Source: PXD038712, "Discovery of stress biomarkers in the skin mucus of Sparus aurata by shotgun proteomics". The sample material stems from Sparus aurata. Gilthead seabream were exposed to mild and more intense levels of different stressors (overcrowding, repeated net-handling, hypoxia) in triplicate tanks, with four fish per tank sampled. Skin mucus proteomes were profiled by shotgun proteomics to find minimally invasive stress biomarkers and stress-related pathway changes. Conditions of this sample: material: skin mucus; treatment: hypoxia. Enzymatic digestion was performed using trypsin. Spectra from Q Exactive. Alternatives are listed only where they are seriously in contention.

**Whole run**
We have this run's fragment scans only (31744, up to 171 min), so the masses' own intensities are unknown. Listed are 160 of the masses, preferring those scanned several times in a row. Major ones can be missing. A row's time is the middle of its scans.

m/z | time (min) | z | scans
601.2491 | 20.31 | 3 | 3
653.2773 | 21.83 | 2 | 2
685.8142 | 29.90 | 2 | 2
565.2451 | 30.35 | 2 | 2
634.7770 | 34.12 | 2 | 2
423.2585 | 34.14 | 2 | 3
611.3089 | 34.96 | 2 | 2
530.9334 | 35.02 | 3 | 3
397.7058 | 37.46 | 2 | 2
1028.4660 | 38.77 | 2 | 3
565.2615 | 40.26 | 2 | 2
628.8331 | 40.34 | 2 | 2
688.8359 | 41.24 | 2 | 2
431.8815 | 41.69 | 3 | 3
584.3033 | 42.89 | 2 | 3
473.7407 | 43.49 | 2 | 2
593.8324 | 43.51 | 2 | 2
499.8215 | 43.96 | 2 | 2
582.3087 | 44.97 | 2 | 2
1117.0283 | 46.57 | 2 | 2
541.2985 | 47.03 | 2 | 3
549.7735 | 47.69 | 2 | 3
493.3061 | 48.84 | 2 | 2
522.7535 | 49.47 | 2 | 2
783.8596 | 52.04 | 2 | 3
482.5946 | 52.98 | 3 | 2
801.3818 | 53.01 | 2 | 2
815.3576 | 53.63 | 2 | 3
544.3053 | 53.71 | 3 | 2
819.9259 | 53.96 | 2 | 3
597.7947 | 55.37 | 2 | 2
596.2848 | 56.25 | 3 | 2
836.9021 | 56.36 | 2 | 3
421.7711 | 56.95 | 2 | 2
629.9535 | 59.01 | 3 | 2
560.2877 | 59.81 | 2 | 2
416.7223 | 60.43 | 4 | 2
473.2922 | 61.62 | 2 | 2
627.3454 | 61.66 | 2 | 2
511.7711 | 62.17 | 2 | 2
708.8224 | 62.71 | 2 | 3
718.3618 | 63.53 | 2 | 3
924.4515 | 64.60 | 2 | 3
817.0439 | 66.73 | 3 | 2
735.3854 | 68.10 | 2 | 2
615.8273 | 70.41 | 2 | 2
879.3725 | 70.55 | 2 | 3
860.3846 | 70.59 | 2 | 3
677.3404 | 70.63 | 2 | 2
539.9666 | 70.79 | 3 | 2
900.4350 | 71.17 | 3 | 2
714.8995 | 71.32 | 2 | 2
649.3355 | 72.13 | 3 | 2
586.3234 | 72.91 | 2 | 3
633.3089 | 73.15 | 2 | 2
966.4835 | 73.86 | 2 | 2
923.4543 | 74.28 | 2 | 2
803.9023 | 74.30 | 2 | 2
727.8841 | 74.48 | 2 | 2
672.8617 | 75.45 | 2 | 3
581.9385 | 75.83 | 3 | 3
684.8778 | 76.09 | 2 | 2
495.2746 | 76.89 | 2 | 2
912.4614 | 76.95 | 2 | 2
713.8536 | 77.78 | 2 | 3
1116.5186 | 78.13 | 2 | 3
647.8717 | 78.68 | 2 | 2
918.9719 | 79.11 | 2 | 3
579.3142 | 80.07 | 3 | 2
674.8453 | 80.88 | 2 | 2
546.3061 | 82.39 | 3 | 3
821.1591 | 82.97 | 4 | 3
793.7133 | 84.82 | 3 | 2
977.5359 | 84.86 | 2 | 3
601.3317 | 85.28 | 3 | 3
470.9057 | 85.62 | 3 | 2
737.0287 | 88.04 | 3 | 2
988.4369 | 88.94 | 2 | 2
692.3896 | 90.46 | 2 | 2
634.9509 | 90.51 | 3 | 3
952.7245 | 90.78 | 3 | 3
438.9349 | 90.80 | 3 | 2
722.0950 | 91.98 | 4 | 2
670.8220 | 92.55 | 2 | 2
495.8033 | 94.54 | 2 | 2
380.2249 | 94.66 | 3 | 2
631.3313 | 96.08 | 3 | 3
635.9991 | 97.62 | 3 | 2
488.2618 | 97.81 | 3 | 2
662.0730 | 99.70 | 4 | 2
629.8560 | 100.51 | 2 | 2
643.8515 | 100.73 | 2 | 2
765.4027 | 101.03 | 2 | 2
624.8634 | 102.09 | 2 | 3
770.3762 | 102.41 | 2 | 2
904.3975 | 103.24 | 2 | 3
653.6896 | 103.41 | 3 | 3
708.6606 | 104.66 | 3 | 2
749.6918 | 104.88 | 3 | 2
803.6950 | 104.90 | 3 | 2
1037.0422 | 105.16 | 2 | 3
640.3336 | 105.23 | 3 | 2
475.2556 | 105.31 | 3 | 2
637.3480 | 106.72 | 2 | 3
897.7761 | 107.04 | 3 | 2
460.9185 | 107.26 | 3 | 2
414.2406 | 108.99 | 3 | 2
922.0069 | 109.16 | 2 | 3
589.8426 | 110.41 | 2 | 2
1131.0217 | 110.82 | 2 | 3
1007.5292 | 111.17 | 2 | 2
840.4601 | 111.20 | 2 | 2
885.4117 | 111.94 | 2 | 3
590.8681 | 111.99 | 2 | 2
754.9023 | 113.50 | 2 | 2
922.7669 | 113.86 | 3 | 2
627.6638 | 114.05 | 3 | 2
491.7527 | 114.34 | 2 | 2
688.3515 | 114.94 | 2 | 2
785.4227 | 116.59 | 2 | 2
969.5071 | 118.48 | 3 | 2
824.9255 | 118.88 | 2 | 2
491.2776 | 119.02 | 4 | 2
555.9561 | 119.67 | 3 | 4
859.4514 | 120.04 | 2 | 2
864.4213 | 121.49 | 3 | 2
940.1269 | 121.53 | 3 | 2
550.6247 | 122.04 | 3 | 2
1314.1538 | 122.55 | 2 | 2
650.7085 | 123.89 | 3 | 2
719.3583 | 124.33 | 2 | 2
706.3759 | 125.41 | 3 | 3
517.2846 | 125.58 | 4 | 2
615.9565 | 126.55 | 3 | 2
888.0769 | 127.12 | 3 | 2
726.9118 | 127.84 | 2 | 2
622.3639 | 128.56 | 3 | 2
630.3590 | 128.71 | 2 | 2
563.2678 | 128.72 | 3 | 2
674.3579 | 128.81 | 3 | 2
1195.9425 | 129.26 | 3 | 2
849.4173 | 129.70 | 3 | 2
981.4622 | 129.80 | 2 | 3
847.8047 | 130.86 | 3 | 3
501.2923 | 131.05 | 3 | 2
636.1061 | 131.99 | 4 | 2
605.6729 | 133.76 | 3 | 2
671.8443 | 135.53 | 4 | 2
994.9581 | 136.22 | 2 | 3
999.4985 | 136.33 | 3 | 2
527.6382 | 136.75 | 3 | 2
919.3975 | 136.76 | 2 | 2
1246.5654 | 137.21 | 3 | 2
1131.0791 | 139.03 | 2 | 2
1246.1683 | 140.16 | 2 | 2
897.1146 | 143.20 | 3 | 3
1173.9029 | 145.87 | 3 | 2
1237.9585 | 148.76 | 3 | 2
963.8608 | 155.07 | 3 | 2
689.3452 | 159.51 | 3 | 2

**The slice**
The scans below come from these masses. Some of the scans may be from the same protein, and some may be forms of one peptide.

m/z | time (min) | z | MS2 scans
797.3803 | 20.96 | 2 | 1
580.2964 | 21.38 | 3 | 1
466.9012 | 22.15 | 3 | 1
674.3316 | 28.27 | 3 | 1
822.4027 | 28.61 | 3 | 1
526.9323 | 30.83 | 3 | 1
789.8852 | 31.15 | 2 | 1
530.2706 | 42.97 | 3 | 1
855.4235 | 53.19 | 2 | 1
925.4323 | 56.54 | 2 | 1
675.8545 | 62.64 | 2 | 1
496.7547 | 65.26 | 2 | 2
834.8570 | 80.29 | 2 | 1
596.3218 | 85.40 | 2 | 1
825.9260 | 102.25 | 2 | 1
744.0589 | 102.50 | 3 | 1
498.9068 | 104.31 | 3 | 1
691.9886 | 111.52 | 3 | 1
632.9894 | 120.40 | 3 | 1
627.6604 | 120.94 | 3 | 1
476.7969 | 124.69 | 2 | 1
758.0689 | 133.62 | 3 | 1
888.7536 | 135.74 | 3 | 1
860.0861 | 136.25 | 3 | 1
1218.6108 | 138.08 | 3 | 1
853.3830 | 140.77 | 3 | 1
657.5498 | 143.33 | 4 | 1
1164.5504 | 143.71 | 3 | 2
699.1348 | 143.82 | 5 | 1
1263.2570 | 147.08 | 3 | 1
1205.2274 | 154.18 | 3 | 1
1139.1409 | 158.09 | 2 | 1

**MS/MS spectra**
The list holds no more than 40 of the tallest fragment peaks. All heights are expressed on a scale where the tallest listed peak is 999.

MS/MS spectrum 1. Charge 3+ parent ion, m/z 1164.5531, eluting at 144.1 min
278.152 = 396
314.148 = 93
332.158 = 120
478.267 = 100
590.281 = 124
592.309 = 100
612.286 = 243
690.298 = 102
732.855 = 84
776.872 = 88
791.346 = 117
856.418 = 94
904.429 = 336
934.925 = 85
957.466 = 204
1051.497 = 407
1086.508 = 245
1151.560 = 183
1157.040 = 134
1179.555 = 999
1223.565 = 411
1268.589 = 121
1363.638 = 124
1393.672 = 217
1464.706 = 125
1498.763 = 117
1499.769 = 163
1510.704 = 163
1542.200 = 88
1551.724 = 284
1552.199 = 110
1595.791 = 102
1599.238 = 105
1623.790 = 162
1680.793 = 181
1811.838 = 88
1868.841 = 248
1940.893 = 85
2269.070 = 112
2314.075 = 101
Labelled peaks: y2 +MK (278.15) | y4 +SI (478.27) | y5 +N (592.31) | y7 +TY (856.42) | y8 +T (957.47) | y9 +E (1086.51) | y10 +H (1223.57) | y10^2 (612.29) | y12 +GI (1393.67) | y13 +A (1464.71) | y13^2 (732.86) | y17 (1868.84) | y17^2 (934.93) | y21^2 (1157.04) | b5 (690.30) | b6 +T (791.35) | b7 +L (904.43) | b8 +F (1051.50) | b9 +Q (1179.56) | b9^2 (590.28) | b11 +PS (1363.64) | b12 +F (1510.70) | b13 +I (1623.79) | b15 +GM (1811.84) | b16 +E (1940.89) | b20 (2269.07) | b27-H2O^2 (1542.20) | b28-NH3^2 (1599.24) | a9 (1151.56) | a13 (1595.79) | int. PSF-H2O (314.15) | int. PSF (332.16)
Peptide: FRC[Carbamidomethyl]PETLFQPSFIGMESAGIHETTYNSIMK - 99%
From: Actin, non-muscle 6.2 (LOC115581364, A0A671UDE5)

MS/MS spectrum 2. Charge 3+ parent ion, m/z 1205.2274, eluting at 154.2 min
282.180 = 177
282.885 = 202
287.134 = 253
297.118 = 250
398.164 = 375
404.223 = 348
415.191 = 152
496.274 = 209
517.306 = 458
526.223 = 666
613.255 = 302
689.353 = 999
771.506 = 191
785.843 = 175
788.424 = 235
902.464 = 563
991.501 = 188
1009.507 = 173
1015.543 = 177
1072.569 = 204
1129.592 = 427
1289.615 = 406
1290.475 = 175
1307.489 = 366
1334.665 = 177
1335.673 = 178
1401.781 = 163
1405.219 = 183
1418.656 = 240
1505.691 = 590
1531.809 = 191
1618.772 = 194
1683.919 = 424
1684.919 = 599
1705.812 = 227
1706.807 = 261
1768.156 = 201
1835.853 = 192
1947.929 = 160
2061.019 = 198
Labelled peaks: y3 +TQR (404.22) | y4 +L (517.31) | y6 +GD (689.35) | y7 +V (788.42) | y8 +N (902.46) | y9 +L (1015.54) | y10 +G (1072.57) | y11 +G (1129.59) | y12 +C[Carbamidomethyl] (1289.62) | y13 +E (1418.66) | y14 +S (1505.69) | y15 +L (1618.77) | y16 +S (1705.81) | y18 +LE (1947.93) | y19 +L (2061.02) | b4 (398.16) | b5 +Q (526.22) | b6 +S (613.26) | b12 (1307.49) | int. TGQ (287.13) | int. TGQQ (415.19) | y16 iso1 (1706.81)
Peptide: [Gln->pyro-Glu]-QTGQQSC[Carbamidomethyl]YGDQAFVLLESLSEC[Carbamidomethyl]GGLNVGDLTQR - 99%
From: Selenoprotein J (selenoj, A0A671Y2R8)

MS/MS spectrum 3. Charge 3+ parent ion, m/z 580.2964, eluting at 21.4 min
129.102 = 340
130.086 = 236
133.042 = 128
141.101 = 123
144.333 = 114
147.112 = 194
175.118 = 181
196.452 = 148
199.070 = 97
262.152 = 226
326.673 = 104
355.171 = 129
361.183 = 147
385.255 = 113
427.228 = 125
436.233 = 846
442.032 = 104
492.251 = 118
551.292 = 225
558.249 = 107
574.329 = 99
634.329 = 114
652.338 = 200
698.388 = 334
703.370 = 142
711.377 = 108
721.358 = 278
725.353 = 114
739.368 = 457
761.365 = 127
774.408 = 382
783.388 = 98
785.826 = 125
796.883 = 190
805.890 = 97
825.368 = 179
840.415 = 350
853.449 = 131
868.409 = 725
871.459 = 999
Labelled peaks: y1 +K (147.11) | y5 (574.33) | y6 +E (703.37) | y7 +A (774.41) | y8 +P (871.46) | y8^2 (436.23) | b2 +[Gln->pyro-Glu]-QS (199.07) | b3 +R (355.17) | b5 +PV (551.29) | b6 +T (652.34) | b6^2 (326.67) | b7 +S (739.37) | b8 +E (868.41) | b15^2 (796.88) | y1-H2O (129.10) | y1-NH3 (130.09) | y8-H2O (853.45) | y8-H2O^2 (427.23) | b6-H2O (634.33) | b7-H2O (721.36) | b7-H2O^2 (361.18) | a7 (711.38) | a8 (840.42)
Peptide: [Gln->pyro-Glu]-QSRPVTSEPAERPSSK - 99%
From: Non-homologous end-joining factor 1 (nhej1, A0A671Z059)

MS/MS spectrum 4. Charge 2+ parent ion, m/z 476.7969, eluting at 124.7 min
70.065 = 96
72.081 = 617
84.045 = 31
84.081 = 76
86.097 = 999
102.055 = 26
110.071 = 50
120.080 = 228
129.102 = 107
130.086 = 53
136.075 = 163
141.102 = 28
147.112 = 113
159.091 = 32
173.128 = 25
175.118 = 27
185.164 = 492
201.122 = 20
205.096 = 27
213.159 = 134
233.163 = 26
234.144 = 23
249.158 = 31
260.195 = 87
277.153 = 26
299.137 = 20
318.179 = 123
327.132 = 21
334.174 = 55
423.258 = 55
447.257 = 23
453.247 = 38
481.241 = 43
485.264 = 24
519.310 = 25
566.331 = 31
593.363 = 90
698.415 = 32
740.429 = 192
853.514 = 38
Labelled peaks: y1 +K (147.11) | y2 +L (260.20) | y3 +Y (423.26) | y5 +GL (593.36) | y6 +F (740.43) | y7 +L (853.51) | b2 +VL (213.16) | y1-H2O (129.10) | y1-NH3 (130.09) | y4-NH3 (519.31) | a2 (185.16) | int. FG (205.10) | int. LY-CO (249.16) | int. LY (277.15) | int. LFG (318.18) | int. GLY (334.17) | int. GLYL (447.26) | int. FGLY (481.24) | imm. V (72.08) | imm. K-NH3 (84.08) | imm. L/I (86.10) | imm. F (120.08) | imm. Y (136.08)
Peptide: VLFGLYLK - 99%
From: Bifunctional purine biosynthesis protein ATIC (ATIC, A0A671WVK0)

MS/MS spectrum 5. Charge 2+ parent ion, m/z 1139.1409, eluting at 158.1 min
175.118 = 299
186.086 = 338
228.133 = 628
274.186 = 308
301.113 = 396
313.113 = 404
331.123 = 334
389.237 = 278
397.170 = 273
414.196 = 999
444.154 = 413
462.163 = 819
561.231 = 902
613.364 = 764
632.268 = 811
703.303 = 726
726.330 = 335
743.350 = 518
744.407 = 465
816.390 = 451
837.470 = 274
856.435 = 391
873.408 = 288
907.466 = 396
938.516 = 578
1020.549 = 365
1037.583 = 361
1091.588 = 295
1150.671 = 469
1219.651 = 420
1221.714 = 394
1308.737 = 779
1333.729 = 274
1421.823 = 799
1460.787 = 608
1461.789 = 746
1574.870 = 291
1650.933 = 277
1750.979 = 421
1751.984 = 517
Labelled peaks: y3 +IEK (389.24) | y7 (837.47) | y8 +T (938.52) | y9 +V (1037.58) | y10 +L (1150.67) | y11 +A (1221.71) | y12 +S (1308.74) | y13 +I (1421.82) | y16 +TDI (1750.98) | b2 +LN (228.13) | b4 +AD (414.20) | b7 +ITD (743.35) | b8 +I (856.44) | y9-NH3 (1020.55) | b4-NH3 (397.17) | b7-NH3 (726.33) | int. NA (186.09) | int. NAD (301.11) | y16 iso1 (1751.98)
Peptide: LNADITDIISALVTSTFIIEK - 90%
From: Signal transducer and activator of transcription (LOC115571114, A0A671V3S9)

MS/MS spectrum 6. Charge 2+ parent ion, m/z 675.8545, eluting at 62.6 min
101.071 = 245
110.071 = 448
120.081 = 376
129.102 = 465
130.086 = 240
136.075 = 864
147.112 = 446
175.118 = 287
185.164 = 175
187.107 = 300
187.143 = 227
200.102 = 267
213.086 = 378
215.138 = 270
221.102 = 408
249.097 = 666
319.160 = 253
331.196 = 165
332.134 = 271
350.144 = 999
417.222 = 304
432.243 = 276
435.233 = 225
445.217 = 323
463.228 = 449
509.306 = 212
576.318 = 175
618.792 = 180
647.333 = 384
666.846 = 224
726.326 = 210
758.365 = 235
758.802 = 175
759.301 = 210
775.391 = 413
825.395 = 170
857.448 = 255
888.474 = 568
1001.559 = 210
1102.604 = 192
Labelled peaks: y1 +K (147.11) | y3 +GD (319.16) | y4 +L (432.24) | y6 +SQ (647.33) | y7 +Q (775.39) | y8 +L (888.47) | y9 +L (1001.56) | y10 +T (1102.60) | b2 +[Gln->pyro-Glu]-QH (249.10) | b3 +T (350.14) | b4 +L (463.23) | y1-H2O (129.10) | y1-NH3 (130.09) | y7-NH3 (758.37) | b3-H2O (332.13) | b4-H2O (445.22) | a2 (221.10) | a4 (435.23) | precursor-H2O^2 (666.85) | int. TL-CO (187.14) | int. TL (215.14) | imm. Q (101.07) | imm. H (110.07)
Peptide: [Gln->pyro-Glu]-QHTLLQSQLGDK - 99%
From: General vesicular transport factor p115 (USO1, A0A671WUZ8)

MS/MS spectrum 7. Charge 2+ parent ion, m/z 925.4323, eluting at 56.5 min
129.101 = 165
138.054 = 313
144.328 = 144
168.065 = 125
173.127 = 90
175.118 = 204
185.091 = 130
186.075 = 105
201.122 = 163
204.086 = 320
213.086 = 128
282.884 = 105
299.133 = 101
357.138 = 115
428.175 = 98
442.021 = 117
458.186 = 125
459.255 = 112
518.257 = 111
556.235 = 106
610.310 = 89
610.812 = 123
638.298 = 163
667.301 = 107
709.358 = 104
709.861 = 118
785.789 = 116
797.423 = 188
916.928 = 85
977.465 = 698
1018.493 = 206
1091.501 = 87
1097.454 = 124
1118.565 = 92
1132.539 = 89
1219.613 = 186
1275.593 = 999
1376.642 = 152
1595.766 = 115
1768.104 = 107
Labelled peaks: y1 +R (175.12) | y5 (667.30) | y9 (977.47) | y10 +N (1091.50) | y12 +PS (1275.59) | y12^2 (638.30) | y13 +T (1376.64) | b2 +VT (201.12) | a2 (173.13) | int. PS (185.09) | int. PSN (299.13)
Peptide: VTGSETPSNPGGVSEEFR - 90%
From: Pre-mRNA-splicing factor ATP-dependent RNA helicase PRP16 (DHX38, A0A671XNM7)

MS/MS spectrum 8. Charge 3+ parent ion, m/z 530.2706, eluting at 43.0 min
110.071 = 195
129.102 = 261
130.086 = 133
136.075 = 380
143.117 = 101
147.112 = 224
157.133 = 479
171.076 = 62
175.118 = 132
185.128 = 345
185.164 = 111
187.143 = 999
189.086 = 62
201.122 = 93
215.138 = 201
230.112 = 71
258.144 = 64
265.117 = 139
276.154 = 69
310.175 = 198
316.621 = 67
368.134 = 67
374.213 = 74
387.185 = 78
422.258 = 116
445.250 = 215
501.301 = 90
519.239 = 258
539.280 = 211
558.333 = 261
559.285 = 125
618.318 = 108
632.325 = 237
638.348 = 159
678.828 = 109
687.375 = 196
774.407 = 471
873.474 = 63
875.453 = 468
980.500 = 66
Labelled peaks: y1 +K (147.11) | y2 +Y (310.18) | y4 +TQ (539.28) | y5 +V (638.35) | y8 +DNI (980.50) | y9^2 +H (559.29) | b2 +TL (215.14) | y1-H2O (129.10) | y1-NH3 (130.09) | y11-H2O^2 (678.83) | a2 (187.14) | imm. H (110.07) | imm. Y (136.08)
Peptide: TLEQHDNIVTQYK - 99%
From: General vesicular transport factor p115 (USO1, A0A671WUZ8)
Further peaks fit a co-eluting peptide: ALTSELAQAR (2+), giving y1 (175.12) | b2 (185.13) | y3 (374.21) | y4 (445.25) | y5 (558.33) | y6 (687.38) | y7 (774.41) | y8 (875.45)

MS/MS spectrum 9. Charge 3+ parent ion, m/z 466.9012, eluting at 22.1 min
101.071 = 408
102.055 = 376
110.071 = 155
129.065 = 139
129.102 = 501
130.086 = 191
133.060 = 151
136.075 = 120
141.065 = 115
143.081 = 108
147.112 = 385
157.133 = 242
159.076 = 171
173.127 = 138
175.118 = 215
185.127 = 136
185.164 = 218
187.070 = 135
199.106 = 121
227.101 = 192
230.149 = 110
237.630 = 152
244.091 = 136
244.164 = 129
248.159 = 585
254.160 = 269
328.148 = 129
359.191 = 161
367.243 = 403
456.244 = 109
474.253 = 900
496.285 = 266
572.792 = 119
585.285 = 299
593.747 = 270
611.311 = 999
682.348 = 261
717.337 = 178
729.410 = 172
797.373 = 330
Labelled peaks: y1 +K (147.11) | y2 +T (248.16) | y4 +PE (474.25) | y4^2 (237.63) | y6 +DQ (717.34) | b2 +RP (254.16) | b3 +L (367.24) | b4 +E (496.29) | b5 +D (611.31) | b6 +A (682.35) | b7 +D (797.37) | y1-H2O (129.10) | y1-NH3 (130.09) | y2-H2O (230.15) | y3-H2O (359.19) | y4-H2O (456.24) | y5-NH3 (585.29) | b3-H2O^2 (175.12) | int. DA-CO (159.08) | int. DA (187.07) | int. PE-CO (199.11) | int. PE (227.10) | int. DQ (244.09) | int. PET (328.15) | imm. Q (101.07) | imm. E (102.06)
Peptide: RPLEDADQPETK - 99%
From: Far upstream element (FUSE) binding protein 1 (FUBP1, A0A671VEE0)

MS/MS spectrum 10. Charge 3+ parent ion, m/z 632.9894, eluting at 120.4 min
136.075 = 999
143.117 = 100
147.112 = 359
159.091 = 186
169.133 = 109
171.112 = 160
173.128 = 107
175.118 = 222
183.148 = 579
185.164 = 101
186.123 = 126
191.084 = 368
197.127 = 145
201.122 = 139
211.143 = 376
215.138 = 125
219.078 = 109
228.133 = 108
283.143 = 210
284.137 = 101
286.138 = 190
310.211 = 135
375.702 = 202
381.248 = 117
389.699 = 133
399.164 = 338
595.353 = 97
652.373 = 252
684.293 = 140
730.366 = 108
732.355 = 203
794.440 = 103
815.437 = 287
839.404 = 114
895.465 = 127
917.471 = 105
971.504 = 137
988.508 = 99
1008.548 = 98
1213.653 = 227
Labelled peaks: y1 +K (147.11) | y6 (732.36) | y8 +GK (917.47) | y9 +A (988.51) | b2 +M[Oxidation]A (219.08) | a2 (191.08) | int. PIV (310.21) | int. APIV (381.25) | imm. Y (136.08)
Peptide: M[Oxidation]APIVAFYAGKPDMLEK - 90%
From: Selenoprotein J (selenoj, A0A671Y2R8)

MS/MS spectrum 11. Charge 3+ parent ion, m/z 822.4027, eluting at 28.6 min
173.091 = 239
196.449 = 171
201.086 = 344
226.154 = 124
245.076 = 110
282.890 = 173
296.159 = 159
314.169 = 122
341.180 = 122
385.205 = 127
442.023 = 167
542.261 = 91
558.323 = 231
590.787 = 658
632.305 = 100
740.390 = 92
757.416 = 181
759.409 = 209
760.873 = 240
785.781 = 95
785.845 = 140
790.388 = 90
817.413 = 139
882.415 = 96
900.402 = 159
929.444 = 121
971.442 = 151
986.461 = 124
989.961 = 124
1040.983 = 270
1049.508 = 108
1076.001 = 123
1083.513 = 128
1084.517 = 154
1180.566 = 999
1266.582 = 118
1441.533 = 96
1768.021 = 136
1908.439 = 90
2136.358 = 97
Labelled peaks: y6 (632.31) | y9 +PAE (929.44) | y10 +G (986.46) | y11 +P (1083.51) | y11^2 (542.26) | y12 +P (1180.57) | y12^2 (590.79) | y15^2 +PKD (760.87) | y17^2 +EN (882.42) | y19^2 +SQ (989.96) | y21^2 +AT (1076.00) | b2 +EA (201.09) | b3 +L (314.17) | b4 +A (385.21) | b3-H2O (296.16) | b12-H2O (1266.58) | a2 (173.09) | int. PK (226.15) | int. PKD (341.18) | y11 iso1 (1084.52)
Peptide: EALATSQENPKDPPGPAEQSQGGR as its M+1 isotope - 90%
From: TP53-binding protein 1 (TP53BP1, A0A671WCW3)

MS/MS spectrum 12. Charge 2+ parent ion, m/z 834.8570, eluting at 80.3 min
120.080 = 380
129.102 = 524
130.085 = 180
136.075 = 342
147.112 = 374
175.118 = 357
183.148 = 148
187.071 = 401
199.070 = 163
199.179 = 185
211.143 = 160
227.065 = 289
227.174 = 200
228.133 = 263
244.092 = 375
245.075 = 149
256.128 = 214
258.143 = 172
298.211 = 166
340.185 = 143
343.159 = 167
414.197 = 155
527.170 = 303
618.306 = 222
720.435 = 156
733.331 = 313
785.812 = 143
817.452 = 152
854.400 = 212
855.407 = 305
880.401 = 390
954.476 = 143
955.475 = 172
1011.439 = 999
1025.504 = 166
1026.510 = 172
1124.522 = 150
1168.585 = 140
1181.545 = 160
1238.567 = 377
Labelled peaks: y1 +K (147.11) | y5 (618.31) | y6 +D (733.33) | y7 +F (880.40) | y8 +M (1011.44) | y9 +I (1124.52) | y10 +G (1181.55) | y11 +G (1238.57) | b2 +ED (245.08) | y1-H2O (129.10) | y1-NH3 (130.09) | y2-H2O (258.14) | b2-H2O (227.07) | b6-H2O (527.17) | int. GE (187.07) | int. GGI (228.13) | int. NE (244.09) | int. NEV (343.16) | imm. F (120.08)
Peptide: EDGEGGIMFDNEVEK - 99%
From: Pre-mRNA-splicing factor ATP-dependent RNA helicase PRP16 (DHX38, A0A671XNM7)

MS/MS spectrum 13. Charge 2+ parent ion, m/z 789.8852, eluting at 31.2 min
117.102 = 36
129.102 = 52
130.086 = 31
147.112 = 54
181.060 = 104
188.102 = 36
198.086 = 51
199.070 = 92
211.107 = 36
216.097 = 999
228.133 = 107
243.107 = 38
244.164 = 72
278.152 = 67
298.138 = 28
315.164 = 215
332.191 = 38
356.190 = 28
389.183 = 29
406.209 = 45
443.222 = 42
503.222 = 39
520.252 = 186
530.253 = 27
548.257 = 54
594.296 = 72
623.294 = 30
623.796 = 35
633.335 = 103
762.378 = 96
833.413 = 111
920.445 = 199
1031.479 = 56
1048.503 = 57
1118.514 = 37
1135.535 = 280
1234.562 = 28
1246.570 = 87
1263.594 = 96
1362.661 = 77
Labelled peaks: y1 +K (147.11) | y2 +M (278.15) | y3 +Q (406.21) | y4 +N (520.25) | y5 +I (633.34) | y6 +E (762.38) | y7 +A (833.41) | y8 +S (920.45) | y9 +Q (1048.50) | y10 +S (1135.54) | y11 +Q (1263.59) | y12 +V (1362.66) | b2 +SQ (216.10) | b3 +V (315.16) | b4 +Q (443.22) | b5 +S (530.25) | y1-H2O (129.10) | y1-NH3 (130.09) | y3-NH3 (389.18) | y4-NH3 (503.22) | y9-NH3 (1031.48) | y10-NH3 (1118.51) | y11-NH3 (1246.57) | y11-H2O^2 (623.29) | b2-H2O (198.09) | b2-NH3 (199.07) | b3-NH3 (298.14) | a2 (188.10) | int. QV (228.13) | int. NQ (243.11) | int. QVQ (356.19) | y11-H2O^2 iso1 (623.80)
Peptide: SQVQSQSAEINQMK as its M+1 isotope - 90%
From: General vesicular transport factor p115 (USO1, A0A671WUZ8)

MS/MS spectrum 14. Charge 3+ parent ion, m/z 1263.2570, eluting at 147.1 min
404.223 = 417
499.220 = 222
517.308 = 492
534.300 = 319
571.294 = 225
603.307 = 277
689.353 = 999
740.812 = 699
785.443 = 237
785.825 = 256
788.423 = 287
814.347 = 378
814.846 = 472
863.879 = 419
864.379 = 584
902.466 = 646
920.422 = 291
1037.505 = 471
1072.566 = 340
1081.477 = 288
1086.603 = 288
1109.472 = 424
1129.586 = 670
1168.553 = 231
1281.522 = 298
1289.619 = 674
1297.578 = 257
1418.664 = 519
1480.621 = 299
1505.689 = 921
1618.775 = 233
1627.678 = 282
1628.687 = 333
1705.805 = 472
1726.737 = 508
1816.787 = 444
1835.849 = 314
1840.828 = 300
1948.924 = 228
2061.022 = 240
Labelled peaks: y3 +TQR (404.22) | y4 +L (517.31) | y6 +GD (689.35) | y7 +V (788.42) | y8 +N (902.47) | y10 +GL (1072.57) | y11 +G (1129.59) | y12 +C[Carbamidomethyl] (1289.62) | y13 +E (1418.66) | y14 +S (1505.69) | y15 +L (1618.78) | y16 +S (1705.81) | y19 +LLE (2061.02) | b5 (571.29) | b9 (1109.47) | b11 +GD (1281.52) | b13 +QA (1480.62) | b13^2 (740.81) | b14 +F (1627.68) | b14^2 (814.35) | b15 +V (1726.74) | b15^2 (863.88) | b16^2 +L (920.42) | a9 (1081.48) | b14^2 iso1 (814.85) | b15^2 iso1 (864.38) | b14 iso1 (1628.69)
Peptide: RQTGQQSC[Carbamidomethyl]YGDQAFVLLESLSEC[Carbamidomethyl]GGLNVGDLTQR as its M+1 isotope - 90%
From: Selenoprotein J (selenoj, A0A671Y2R8)

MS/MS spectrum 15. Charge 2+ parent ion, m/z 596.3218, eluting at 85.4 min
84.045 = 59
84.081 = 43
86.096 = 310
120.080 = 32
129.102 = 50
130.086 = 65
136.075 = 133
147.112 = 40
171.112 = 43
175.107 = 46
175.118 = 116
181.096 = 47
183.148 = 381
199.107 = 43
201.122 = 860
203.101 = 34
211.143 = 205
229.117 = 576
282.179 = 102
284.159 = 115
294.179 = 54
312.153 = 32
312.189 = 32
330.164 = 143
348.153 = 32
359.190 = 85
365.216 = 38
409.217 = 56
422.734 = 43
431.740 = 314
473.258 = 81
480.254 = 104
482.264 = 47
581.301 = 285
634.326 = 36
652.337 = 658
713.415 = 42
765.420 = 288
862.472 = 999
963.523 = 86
Labelled peaks: y1 +R (175.12) | y3 +YA (409.22) | y4 +A (480.25) | y5 +T (581.30) | y6 +A (652.34) | y7 +L (765.42) | y8 +P (862.47) | y8^2 (431.74) | y9 +T (963.52) | y9^2 (482.26) | b2 +DL (229.12) | b3 +T (330.16) | y6-H2O (634.33) | y8-H2O^2 (422.73) | y9-H2O^2 (473.26) | b3-H2O (312.15) | a2 (201.12) | int. TP-CO (171.11) | int. TP-H2O (181.10) | int. PL-CO (183.15) | int. TP (199.11) | int. PL (211.14) | int. PLA (282.18) | int. LTP-H2O (294.18) | int. LTP (312.19) | imm. L/I (86.10) | imm. Y (136.08)
Peptide: DLTPLATAYAR - 99%
From: Bifunctional purine biosynthesis protein ATIC (ATIC, A0A671WVK0)

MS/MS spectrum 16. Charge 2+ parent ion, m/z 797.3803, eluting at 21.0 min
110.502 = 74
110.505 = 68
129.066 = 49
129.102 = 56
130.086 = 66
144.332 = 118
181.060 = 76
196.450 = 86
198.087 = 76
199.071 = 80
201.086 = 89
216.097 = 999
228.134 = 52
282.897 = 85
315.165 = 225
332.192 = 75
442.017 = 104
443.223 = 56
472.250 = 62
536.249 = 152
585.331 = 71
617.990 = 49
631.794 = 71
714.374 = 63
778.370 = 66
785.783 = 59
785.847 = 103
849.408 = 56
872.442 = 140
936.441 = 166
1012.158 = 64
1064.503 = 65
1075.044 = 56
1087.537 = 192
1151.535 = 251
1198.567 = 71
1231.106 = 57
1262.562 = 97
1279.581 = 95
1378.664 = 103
Labelled peaks: y4 (536.25) | y6 +EI (778.37) | y7 +A (849.41) | y8 +S (936.44) | y9 +Q (1064.50) | y10 +S (1151.54) | y11 +Q (1279.58) | y12 +V (1378.66) | b2 +SQ (216.10) | b3 +V (315.17) | b4 +Q (443.22) | y1-H2O (129.10) | y1-NH3 (130.09) | y4-CH4SO (472.25) | y5-CH4SO (585.33) | y6-CH4SO (714.37) | y8-CH4SO (872.44) | y10-CH4SO (1087.54) | y11-NH3 (1262.56) | y11-NH3^2 (631.79) | b2-H2O (198.09) | b2-NH3 (199.07) | int. AE (201.09) | int. QV (228.13)
Peptide: SQVQSQSAEINQM[Oxidation]K - 99%
From: General vesicular transport factor p115 (USO1, A0A671WUZ8)

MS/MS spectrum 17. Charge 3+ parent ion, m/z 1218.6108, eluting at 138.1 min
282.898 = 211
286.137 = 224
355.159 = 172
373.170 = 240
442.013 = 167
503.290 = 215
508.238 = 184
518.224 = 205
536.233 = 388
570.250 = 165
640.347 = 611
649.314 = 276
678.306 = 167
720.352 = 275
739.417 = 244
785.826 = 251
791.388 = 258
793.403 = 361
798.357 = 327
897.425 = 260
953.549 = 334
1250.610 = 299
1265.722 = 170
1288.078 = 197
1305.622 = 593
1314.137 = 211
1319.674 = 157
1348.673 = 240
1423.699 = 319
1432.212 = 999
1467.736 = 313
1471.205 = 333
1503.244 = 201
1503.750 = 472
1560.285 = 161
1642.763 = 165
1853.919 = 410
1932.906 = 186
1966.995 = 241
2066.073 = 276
Labelled peaks: y4 (503.29) | y5 +H (640.35) | y6 +V (739.42) | y8 +TL (953.55) | y11 +QAI (1265.72) | y16 (1853.92) | y17 +I (1967.00) | y18 +V (2066.07) | y24^2 (1319.67) | y27^2 +PAG (1432.21) | y28^2 +A (1467.74) | y29^2 +A (1503.24) | b4 (373.17) | b5 +Y (536.23) | b6 +I (649.31) | b7 +A (720.35) | b8 +A (791.39) | y27-NH3^2 (1423.70) | b4-H2O (355.16) | b5-H2O (518.22) | a5 (508.24) | int. GVE (286.14) | y29^2 iso1 (1503.75)
Peptide: SGVEYIAAPAGSAADEVVINAC[Carbamidomethyl]NEQAITLVHTNLR - 90%
From: Bifunctional purine biosynthesis protein ATIC (ATIC, A0A671WVK0)

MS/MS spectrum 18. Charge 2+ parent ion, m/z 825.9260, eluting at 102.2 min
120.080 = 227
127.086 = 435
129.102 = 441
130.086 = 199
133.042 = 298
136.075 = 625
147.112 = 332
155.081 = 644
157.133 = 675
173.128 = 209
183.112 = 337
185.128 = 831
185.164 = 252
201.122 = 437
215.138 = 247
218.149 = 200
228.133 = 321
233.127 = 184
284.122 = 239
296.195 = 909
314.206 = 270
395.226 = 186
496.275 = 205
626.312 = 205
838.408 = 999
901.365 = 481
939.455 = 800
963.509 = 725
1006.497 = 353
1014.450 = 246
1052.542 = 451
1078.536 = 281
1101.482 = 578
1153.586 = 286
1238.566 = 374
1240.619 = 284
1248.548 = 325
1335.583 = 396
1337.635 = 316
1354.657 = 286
Labelled peaks: y1 +K (147.11) | y2 +A (218.15) | y9 (963.51) | y10 +D (1078.54) | y11 +C[Carbamidomethyl] (1238.57) | y12 +V (1337.64) | b2 +VT (201.12) | b3 +I (314.21) | y1-H2O (129.10) | y1-NH3 (130.09) | b2-H2O (183.11) | b3-H2O (296.20) | b8-H2O (838.41) | a2 (173.13) | int. DPA (284.12) | imm. C(cam) (133.04) | imm. Y (136.08)
Peptide: VTIVC[Carbamidomethyl]DPADYSLVAK - 99%
From: Bifunctional purine biosynthesis protein ATIC (ATIC, A0A671WVK0)
Further peaks fit a co-eluting peptide: GPYSFSIC[Carbamidomethyl]DTSGFSK (2+), giving b2 (155.08) | y6 (626.31) | y8 (901.37) | y9 (1014.45) | y10 (1101.48) | y11 (1248.55) | y12 (1335.58)

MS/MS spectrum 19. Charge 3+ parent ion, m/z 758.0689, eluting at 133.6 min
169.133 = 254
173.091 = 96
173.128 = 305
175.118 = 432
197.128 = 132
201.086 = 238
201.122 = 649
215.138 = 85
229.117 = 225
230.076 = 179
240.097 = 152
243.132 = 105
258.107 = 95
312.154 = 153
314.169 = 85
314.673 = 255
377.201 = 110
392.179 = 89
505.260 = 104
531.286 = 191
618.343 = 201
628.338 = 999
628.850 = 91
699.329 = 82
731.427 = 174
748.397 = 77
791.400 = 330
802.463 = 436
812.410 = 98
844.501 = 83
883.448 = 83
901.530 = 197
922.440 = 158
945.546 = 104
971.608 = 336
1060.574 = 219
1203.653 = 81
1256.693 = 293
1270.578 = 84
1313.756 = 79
Labelled peaks: y3 +TEK (377.20) | y4 +Q (505.26) | y5 +L (618.34) | y6 +I (731.43) | y7 +A (802.46) | y8 +V (901.53) | y11 +NST (1203.65) | b2 +AE (201.09) | b3 +L (314.17) | b6 +EQQ (699.33) | b7 +L (812.41) | b8 +A (883.45) | a2 (173.09)
Peptide: AELEQQLASVNSTVAILQTEK - 99%
From: General vesicular transport factor p115 (USO1, A0A671WUZ8)

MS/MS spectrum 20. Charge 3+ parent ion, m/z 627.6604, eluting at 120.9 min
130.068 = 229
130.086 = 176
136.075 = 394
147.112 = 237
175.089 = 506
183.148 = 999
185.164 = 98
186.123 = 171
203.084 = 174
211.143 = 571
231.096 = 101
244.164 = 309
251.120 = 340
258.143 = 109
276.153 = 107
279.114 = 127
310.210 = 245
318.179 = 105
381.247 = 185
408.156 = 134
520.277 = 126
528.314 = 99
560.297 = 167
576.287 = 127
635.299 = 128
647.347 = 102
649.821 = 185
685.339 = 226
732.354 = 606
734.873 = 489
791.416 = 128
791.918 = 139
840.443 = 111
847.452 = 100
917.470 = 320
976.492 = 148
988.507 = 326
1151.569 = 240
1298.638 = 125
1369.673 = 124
Against scan 10, the neutral mass is about 15.99 Da lighter. The peaks in common include scan 10's y1, y6, y8 and y9.
Labelled peaks: y1 +K (147.11) | y2 +E (276.15) | y4 +ML (520.28) | y5 +D (635.30) | y6 +P (732.35) | y8 +GK (917.47) | y9 +A (988.51) | y10 +Y (1151.57) | y10^2 (576.29) | y11 +F (1298.64) | y11^2 (649.82) | y12 +A (1369.67) | y12^2 (685.34) | y13^2 +V (734.87) | y14^2 +I (791.42) | y15^3 +P (560.30) | b2 +MA (203.08) | y1-NH3 (130.09) | y2-H2O (258.14) | y2-NH3^2 (130.07) | a2 (175.09) | int. PI-CO (183.15) | int. GK (186.12) | int. PI (211.14) | int. PIV (310.21) | int. VAF (318.18) | int. APIV (381.25) | int. PIVAF (528.31) | imm. Y (136.08) | y14^2 iso1 (791.92)
Peptide: MAPIVAFYAGKPDMLEK - 99%
From: Selenoprotein J (selenoj, A0A671Y2R8)

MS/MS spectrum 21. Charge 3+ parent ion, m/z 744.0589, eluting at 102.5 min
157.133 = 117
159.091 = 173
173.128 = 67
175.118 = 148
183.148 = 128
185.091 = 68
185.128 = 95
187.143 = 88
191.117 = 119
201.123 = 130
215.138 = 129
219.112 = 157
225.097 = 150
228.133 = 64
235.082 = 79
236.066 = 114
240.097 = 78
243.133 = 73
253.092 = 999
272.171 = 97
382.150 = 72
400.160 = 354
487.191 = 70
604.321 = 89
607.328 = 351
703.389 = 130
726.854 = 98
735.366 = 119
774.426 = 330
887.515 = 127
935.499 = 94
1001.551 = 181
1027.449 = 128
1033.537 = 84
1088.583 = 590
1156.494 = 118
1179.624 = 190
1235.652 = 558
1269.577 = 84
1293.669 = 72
Labelled peaks: y1 +R (175.12) | y2 +P (272.17) | y5 +PHT (607.33) | y8 +TNL (935.50) | y10 +PF (1179.62) | y11 +N (1293.67) | y6-NH3 (703.39) | b9-H2O (1033.54)
Peptide: QTPIQQQINPFTNLPHTPR - 90%
From: a variant or close relative of ATP-dependent RNA helicase DHX15 (DHX15, A0A671WD52)
Further peaks fit a co-eluting peptide: DHFSNLAVNAIMR (2+), giving b2 (253.09) | b3 (400.16) | b4 (487.19) | y5 (604.32) | y7 (774.43) | y8 (887.52) | y9 (1001.55) | y10 (1088.58) | y11 (1235.65)

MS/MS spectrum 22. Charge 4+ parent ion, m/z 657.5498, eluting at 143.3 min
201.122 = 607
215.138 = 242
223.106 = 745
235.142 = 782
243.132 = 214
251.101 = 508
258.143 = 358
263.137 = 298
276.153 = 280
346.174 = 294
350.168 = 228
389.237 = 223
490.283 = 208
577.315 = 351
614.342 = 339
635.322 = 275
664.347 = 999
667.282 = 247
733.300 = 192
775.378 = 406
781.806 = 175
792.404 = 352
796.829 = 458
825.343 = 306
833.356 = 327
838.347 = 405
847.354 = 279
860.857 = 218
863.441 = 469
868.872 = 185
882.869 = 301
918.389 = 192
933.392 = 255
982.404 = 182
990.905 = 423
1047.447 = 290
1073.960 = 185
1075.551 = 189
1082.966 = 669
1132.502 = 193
Labelled peaks: y2 +EK (276.15) | y3 +L (389.24) | y4 +T (490.28) | y5 +S (577.32) | y6 +S (664.35) | y7 +Q (792.40) | y8 +A (863.44) | y16^2 (933.39) | y17^2 +D (990.91) | y18^2 +L (1047.45) | y19^2 +A (1082.97) | y20^2 +V (1132.50) | b2 +LS (201.12) | y2-H2O (258.14) | y7-NH3 (775.38) | y19-H2O^2 (1073.96) | b3-H2O (346.17) | int. TL (215.14) | int. SY-CO (223.11) | int. YV-CO (235.14) | int. LE (243.13) | int. SY (251.10) | int. YV (263.14) | int. SYV (350.17)
Peptide: LSYVALDFEQEMQTAAQSSTLEK plus a calcium ion in place of two protons (+37.947 Da), site not determined - 90%
From: Actin, non-muscle 6.2 (LOC115581364, A0A671UDE5)

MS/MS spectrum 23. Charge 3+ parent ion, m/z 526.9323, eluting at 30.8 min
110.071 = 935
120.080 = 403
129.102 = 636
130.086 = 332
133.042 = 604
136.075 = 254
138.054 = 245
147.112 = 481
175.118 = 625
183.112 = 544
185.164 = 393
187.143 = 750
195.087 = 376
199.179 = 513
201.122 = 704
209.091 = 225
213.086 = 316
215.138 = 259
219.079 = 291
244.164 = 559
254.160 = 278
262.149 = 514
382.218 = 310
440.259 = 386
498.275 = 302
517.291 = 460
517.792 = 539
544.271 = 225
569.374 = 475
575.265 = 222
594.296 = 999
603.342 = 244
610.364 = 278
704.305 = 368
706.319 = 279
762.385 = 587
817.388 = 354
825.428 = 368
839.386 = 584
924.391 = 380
Labelled peaks: y1 +K (147.11) | y2 +P (244.16) | y5 +DDT (575.27) | y6 +E (704.31) | y7 +L (817.39) | b2 +RP (254.16) | b3 +Q (382.22) | b5 +PD (594.30) | b7 +PA (762.39) | y1-H2O (129.10) | y1-NH3 (130.09)
Peptide: RPQPDPALEDDTPK - 99%
From: Uncharacterized protein (LOC115573300, A0A671X5H1)

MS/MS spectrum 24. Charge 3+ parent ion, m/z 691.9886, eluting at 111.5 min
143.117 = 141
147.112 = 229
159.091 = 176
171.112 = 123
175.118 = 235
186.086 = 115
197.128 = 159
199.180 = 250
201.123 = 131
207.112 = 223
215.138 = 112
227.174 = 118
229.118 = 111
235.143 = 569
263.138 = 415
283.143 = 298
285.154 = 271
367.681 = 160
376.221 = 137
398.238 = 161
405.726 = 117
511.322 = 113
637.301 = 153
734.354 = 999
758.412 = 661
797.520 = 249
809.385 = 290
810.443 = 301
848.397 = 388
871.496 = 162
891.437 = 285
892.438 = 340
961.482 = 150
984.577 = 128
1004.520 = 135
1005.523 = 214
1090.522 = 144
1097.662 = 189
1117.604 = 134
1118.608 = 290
Labelled peaks: no assignments
Peptide: unidentified

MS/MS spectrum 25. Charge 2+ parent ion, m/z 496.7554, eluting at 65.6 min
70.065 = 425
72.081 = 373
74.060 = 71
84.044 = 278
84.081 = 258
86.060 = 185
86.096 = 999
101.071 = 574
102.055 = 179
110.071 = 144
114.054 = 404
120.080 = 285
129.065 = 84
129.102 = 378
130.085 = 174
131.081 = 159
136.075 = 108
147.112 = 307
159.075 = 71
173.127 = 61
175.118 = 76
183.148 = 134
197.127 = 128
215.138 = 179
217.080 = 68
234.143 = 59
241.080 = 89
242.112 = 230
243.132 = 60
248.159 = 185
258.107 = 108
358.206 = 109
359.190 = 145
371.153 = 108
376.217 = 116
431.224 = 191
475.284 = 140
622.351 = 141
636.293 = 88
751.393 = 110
Labelled peaks: y1 +K (147.11) | y2 +T (248.16) | y3 +Q (376.22) | y4 +V (475.28) | y5 +F (622.35) | y6 +E (751.39) | b1 +[Acetyl]-A (114.05) | b2 +Q (242.11) | b3 +E (371.15) | y1-H2O (129.10) | y1-NH3 (130.09) | y3-H2O (358.21) | y3-NH3 (359.19) | y7-H2O^2 (431.22) | a1 (86.06) | int. QE (258.11) | imm. V (72.08) | imm. T (74.06) | imm. E-H2O (84.04) | imm. K-NH3 (84.08) | imm. Q (101.07) | imm. E (102.06) | imm. F (120.08)
Peptide: [Acetyl]-AQEFVQTK - 99%
From: Glutaredoxin (thioltransferase) (GLRX, A0A671U4I7)

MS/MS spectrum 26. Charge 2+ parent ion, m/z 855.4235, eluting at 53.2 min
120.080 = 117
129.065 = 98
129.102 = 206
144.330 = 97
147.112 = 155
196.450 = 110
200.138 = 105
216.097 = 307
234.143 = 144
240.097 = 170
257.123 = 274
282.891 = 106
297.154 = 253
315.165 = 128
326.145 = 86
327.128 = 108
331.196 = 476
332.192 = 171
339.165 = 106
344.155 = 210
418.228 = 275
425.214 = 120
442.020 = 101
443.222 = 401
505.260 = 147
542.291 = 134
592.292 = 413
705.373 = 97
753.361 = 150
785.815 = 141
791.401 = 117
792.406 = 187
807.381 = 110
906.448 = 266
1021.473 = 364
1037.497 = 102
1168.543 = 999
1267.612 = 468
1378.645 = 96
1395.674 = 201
Labelled peaks: y1 +K (147.11) | y2 +S (234.14) | y3 +P (331.20) | y4 +S (418.23) | y5 +S (505.26) | y6 +S (592.29) | y7 +I (705.37) | y8 +S (792.41) | y9 +N (906.45) | y10 +D (1021.47) | y11 +F (1168.54) | y12 +V (1267.61) | y13 +Q (1395.67) | b3 +VSQ (315.17) | b4 +Q (443.22) | b5 +V (542.29) | y1-H2O (129.10) | y13-NH3 (1378.65) | y14-H2O^2 (753.36) | b3-H2O (297.15) | b4-H2O (425.21) | int. SQ (216.10) | int. QQ (257.12) | int. SQQ-H2O (326.15) | int. SQQ (344.16) | imm. F (120.08)
Peptide: VSQQVFDNSISSSPSK - 99%
From: TP53-binding protein 1 (TP53BP1, A0A671WCW3)

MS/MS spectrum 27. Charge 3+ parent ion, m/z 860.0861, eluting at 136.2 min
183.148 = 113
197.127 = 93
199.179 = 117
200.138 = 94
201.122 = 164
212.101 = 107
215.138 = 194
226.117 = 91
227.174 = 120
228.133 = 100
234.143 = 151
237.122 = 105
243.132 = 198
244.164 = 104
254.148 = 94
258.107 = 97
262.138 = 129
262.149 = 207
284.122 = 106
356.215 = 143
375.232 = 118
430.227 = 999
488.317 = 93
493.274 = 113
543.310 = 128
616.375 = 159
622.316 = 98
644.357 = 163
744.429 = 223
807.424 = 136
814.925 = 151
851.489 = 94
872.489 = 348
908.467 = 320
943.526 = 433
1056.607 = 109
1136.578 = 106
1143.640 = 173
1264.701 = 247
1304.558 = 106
Labelled peaks: y2 +SR (262.15) | y3 +L (375.23) | y4 +L (488.32) | y5 +Q (616.38) | y6 +Q (744.43) | y7 +Q (872.49) | y8 +A (943.53) | y9 +L (1056.61) | y10 +S (1143.64) | b2 +AK (200.14) | b11 (1304.56)
Peptide: AKEEITNMEEEMSLAQQQLLSR - 99%
From: Pre-mRNA-splicing factor ATP-dependent RNA helicase PRP16 (DHX38, A0A671XNM7)

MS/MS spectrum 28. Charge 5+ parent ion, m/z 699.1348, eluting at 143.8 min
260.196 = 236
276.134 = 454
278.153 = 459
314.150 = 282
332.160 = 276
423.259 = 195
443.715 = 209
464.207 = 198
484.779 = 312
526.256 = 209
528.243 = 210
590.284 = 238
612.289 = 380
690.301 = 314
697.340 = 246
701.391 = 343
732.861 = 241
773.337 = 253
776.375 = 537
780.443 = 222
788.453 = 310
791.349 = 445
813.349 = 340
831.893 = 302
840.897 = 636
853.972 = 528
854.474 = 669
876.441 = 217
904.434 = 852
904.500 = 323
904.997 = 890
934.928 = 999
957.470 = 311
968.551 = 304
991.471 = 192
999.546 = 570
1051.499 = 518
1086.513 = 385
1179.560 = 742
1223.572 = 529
The same neutral mass as scan 1, in a different charge state and at about the same time. Recurring here: that scan's b9^2, y2, y8, y9, y10, y10^2, y13^2 and y17^2.
Labelled peaks: y2 +MK (278.15) | y8 (957.47) | y9 +E (1086.51) | y10 +H (1223.57) | y10^2 (612.29) | y12^2 +GI (697.34) | y13^2 +A (732.86) | y14^2 +S (776.38) | y17^2 +GME (934.93) | y18^2 +I (991.47) | b3 +FRC[Carbamidomethyl] (464.21) | b5 +PE (690.30) | b6 +T (791.35) | b7 +L (904.43) | b8 +F (1051.50) | b8^2 (526.26) | b9 +Q (1179.56) | b9^2 (590.28) | b6-H2O (773.34) | b7-H2O^2 (443.72) | a7 (876.44) | int. FQ (276.13) | int. PSF-H2O (314.15) | int. PSF (332.16)
Peptide: FRC[Carbamidomethyl]PETLFQPSFIGMESAGIHETTYNSIMK - 99%
From: Actin, non-muscle 6.2 (LOC115581364, A0A671UDE5)

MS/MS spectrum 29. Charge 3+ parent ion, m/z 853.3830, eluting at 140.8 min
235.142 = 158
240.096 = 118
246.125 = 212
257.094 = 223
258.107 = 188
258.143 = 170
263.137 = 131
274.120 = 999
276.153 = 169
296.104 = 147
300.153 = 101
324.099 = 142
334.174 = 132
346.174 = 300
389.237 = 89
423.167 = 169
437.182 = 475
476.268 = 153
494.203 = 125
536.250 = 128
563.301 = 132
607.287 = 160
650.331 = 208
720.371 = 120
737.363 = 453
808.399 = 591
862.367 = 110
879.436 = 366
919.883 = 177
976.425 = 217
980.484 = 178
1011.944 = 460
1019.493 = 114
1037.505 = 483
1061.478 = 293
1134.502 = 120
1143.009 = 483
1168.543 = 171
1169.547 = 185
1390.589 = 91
Labelled peaks: y2 +EK (276.15) | y3 +L (389.24) | y4 +S (476.27) | y5 +S (563.30) | y6 +S (650.33) | y7 +S (737.36) | y8 +A (808.40) | y9 +A (879.44) | y10 +T (980.48) | y11 +G (1037.51) | y12 +M (1168.54) | y16^2 (862.37) | y17^2 +D (919.88) | y18^2 +L (976.43) | y19^2 +A (1011.94) | y20^2 +V (1061.48) | y21^2 +Y (1143.01) | b2 +LC[Carbamidomethyl] (274.12) | b3 +Y (437.18) | b4 +V (536.25) | b5 +A (607.29) | b6 +L (720.37) | b11 (1390.59) | y2-H2O (258.14) | y11-H2O (1019.49) | y21-NH3^2 (1134.50) | a2 (246.13) | int. YV-CO (235.14) | int. EQ-H2O (240.10) | int. EQ (258.11) | int. YV (263.14) | int. C[Carbamidomethyl]Y-CO (296.10) | int. ALD (300.15) | int. C[Carbamidomethyl]Y (324.10) | int. YVA (334.17) | int. C[Carbamidomethyl]YV (423.17) | int. C[Carbamidomethyl]YVA (494.20) | y12 iso1 (1169.55)
Peptide: LC[Carbamidomethyl]YVALDFEQEMGTAASSSSLEK with a sodium ion in place of a proton (+21.982 Da) (unlocalised) - 90%
From: a variant or close relative of Actin, non-muscle 6.2 (LOC115581364, A0A671UDE5)

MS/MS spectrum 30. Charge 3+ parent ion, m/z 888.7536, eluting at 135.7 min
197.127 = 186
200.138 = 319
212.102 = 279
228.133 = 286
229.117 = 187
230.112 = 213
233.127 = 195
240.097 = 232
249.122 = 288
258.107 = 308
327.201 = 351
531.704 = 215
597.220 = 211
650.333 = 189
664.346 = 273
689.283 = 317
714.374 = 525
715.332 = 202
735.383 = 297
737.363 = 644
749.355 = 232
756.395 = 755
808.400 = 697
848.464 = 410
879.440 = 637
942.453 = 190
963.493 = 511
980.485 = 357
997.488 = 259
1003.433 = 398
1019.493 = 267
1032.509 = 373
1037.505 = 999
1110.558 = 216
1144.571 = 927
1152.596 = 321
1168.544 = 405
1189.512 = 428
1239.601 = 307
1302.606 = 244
Relative to scan 29, this peptide measures about 106.11 Da heavier. Shared peaks include scan 29's y6, y7, y8, y9, y10, y11 and y12.
Labelled peaks: y6 (650.33) | y7 +S (737.36) | y8 +A (808.40) | y9 +A (879.44) | y10 +T (980.49) | y11 +G (1037.51) | y12 +M (1168.54) | b5 (664.35) | b6 +A (735.38) | b7 +L (848.46) | b8 +D (963.49) | b9 +F (1110.56) | b10 +E (1239.60) | y11-H2O (1019.49) | int. GTA-H2O (212.10) | int. LD (229.12) | int. GTA (230.11) | int. EQ-H2O (240.10) | int. EQ (258.11)
Peptide: KLC[Carbamidomethyl]YVALDFEQEMGTAASSSSLEK - 99%
From: a variant or close relative of Actin, non-muscle 6.2 (LOC115581364, A0A671UDE5)

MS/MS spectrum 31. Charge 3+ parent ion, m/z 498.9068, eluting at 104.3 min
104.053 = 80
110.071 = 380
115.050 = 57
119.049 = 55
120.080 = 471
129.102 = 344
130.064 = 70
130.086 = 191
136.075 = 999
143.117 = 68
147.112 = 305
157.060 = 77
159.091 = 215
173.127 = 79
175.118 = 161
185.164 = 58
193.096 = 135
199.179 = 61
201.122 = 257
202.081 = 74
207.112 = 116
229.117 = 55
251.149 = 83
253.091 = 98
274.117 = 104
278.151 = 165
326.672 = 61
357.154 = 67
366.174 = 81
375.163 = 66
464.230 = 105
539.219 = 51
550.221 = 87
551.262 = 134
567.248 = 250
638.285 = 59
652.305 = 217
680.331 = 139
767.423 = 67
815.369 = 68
Labelled peaks: y1 +K (147.11) | y2 +M (278.15) | y3 +W (464.23) | y4 +S (551.26) | y5 +T (652.31) | y6 +Y (815.37) | b2 +SN (202.08) | b5 +LHD (567.25) | b6 +I (680.33) | y1-H2O (129.10) | y1-NH3 (130.09) | b5-NH3 (550.22) | int. DI-CO (201.12) | int. DI (229.12) | int. LH (251.15) | int. HD (253.09) | int. SW (274.12) | int. TSW-H2O (357.15) | int. LHD (366.17) | int. TSW (375.16) | imm. M (104.05) | imm. H (110.07) | imm. Y (136.08) | imm. W (159.09)
Peptide: SNLHDIYTSWMK - 99%
From: Uncharacterized protein (LOC115573300, A0A671X5H1)

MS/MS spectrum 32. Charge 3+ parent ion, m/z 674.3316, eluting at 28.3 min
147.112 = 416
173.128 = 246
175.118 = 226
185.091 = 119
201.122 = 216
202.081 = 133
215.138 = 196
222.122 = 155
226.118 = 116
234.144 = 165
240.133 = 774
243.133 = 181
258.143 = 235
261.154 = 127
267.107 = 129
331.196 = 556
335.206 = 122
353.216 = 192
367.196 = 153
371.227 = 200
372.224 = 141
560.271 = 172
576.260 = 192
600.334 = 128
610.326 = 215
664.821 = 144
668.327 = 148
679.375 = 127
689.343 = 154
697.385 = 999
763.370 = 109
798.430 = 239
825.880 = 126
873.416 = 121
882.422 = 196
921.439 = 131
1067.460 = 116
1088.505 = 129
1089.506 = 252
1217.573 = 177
Labelled peaks: y1 +K (147.11) | y2 +S (234.14) | y3 +P (331.20) | y6 +PAT (600.33) | y7 +P (697.39) | y8 +T (798.43) | y16^2 (825.88) | y17^2 +L (882.42) | b2 +EK (258.14) | b3 +L (371.23) | y7-H2O (679.38) | y17-H2O^2 (873.42) | b2-H2O (240.13) | b3-H2O (353.22) | precursor-H2O^3 (668.33) | int. PS (185.09) | int. LE-CO (215.14) | int. LE (243.13) | int. EH (267.11) | int. TPPA (367.20)
Peptide: EKLEEAAADEHTPPATPSK - 90%
From: Uncharacterized protein (LOC115573300, A0A671X5H1)

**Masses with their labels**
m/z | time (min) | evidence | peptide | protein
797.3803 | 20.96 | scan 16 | SQVQSQSAEINQM[Oxidation]K | USO1
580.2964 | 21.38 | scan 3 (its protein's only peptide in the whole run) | [Gln->pyro-Glu]-QSRPVTSEPAERPSSK | nhej1 (rests on one peptide)
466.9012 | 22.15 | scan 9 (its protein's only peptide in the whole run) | RPLEDADQPETK | FUBP1 (rests on one peptide)
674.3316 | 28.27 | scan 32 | EKLEEAAADEHTPPATPSK | Uncharacterized protein (A0A671X5H1)
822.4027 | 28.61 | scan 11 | EALATSQENPKDPPGPAEQSQGGR as its M+1 isotope | TP53BP1
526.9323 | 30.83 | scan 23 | RPQPDPALEDDTPK | Uncharacterized protein (A0A671X5H1)
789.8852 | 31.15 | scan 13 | SQVQSQSAEINQMK as its M+1 isotope | USO1
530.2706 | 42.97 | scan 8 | TLEQHDNIVTQYK | USO1
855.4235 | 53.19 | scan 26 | VSQQVFDNSISSSPSK | TP53BP1
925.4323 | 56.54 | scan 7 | VTGSETPSNPGGVSEEFR | DHX38
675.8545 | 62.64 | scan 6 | [Gln->pyro-Glu]-QHTLLQSQLGDK | USO1
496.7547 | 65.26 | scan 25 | [Acetyl]-AQEFVQTK | GLRX
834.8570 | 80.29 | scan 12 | EDGEGGIMFDNEVEK | DHX38
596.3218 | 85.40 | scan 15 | DLTPLATAYAR | ATIC
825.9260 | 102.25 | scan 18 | VTIVC[Carbamidomethyl]DPADYSLVAK | ATIC
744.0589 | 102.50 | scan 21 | QTPIQQQINPFTNLPHTPR | a variant or close relative of DHX15
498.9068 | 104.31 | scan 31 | SNLHDIYTSWMK | Uncharacterized protein (A0A671X5H1)
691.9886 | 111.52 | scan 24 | unknown | -
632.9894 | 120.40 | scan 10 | M[Oxidation]APIVAFYAGKPDMLEK | selenoj
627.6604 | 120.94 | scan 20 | MAPIVAFYAGKPDMLEK | selenoj
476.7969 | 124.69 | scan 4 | VLFGLYLK | ATIC
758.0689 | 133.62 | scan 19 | AELEQQLASVNSTVAILQTEK | USO1
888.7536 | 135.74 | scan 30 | KLC[Carbamidomethyl]YVALDFEQEMGTAASSSSLEK | a variant or close relative of Actin, non-muscle 6.2 (A0A671UDE5)
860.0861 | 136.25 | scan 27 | AKEEITNMEEEMSLAQQQLLSR | DHX38
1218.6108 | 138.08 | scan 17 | SGVEYIAAPAGSAADEVVINAC[Carbamidomethyl]NEQAITLVHTNLR | ATIC
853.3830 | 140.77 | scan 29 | LC[Carbamidomethyl]YVALDFEQEMGTAASSSSLEK, carrying a sodium ion in place of a proton (+21.982 Da) at an undetermined site | a variant or close relative of Actin, non-muscle 6.2 (A0A671UDE5)
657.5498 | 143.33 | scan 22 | LSYVALDFEQEMQTAAQSSTLEK with a calcium ion in place of two protons (+37.947 Da) (unlocalised) | Actin, non-muscle 6.2 (A0A671UDE5)
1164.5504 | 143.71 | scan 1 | FRC[Carbamidomethyl]PETLFQPSFIGMESAGIHETTYNSIMK | Actin, non-muscle 6.2 (A0A671UDE5)
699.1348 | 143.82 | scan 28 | FRC[Carbamidomethyl]PETLFQPSFIGMESAGIHETTYNSIMK | Actin, non-muscle 6.2 (A0A671UDE5)
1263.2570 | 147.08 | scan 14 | RQTGQQSC[Carbamidomethyl]YGDQAFVLLESLSEC[Carbamidomethyl]GGLNVGDLTQR as its M+1 isotope | selenoj
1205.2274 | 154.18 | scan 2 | [Gln->pyro-Glu]-QTGQQSC[Carbamidomethyl]YGDQAFVLLESLSEC[Carbamidomethyl]GGLNVGDLTQR | selenoj
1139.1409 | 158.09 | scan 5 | LNADITDIISALVTSTFIIEK | Signal transducer and activator of transcription (A0A671V3S9)

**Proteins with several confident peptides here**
- Scans 1, 22, 28, 29 and 30: 4 peptides of Actin, non-muscle 6.2 (LOC115581364, A0A671UDE5) or of its close relatives.
- Scans 2, 10, 14 and 20: 3 peptides of Selenoprotein J (selenoj, A0A671Y2R8). These scans cover residues 58-91 and 159-175 of its 318 residues.
- Scans 4, 15, 17 and 18: 4 peptides of Bifunctional purine biosynthesis protein ATIC (ATIC, A0A671WVK0). These scans cover residues 143-157, 296-306, 381-388 and 554-588 of its 592 residues.
- Scans 6, 8, 13, 16 and 19: 4 peptides of General vesicular transport factor p115 (USO1, A0A671WUZ8). These scans cover residues 671-683, 769-780, 816-829 and 888-908 of its 980 residues.
- Scans 7, 12 and 27: 3 peptides of Pre-mRNA-splicing factor ATP-dependent RNA helicase PRP16 (DHX38, A0A671XNM7). These scans cover residues 117-134, 328-342 and 1199-1220 of its 1261 residues.
- Scans 11 and 26: 2 peptides of TP53-binding protein 1 (TP53BP1, A0A671WCW3). These scans cover residues 953-976 and 996-1011 of its 1720 residues.
- Scans 23, 31 and 32: 3 peptides of Uncharacterized protein (LOC115573300, A0A671X5H1). These scans cover residues 43-54, 590-603 and 700-718 of its 728 residues.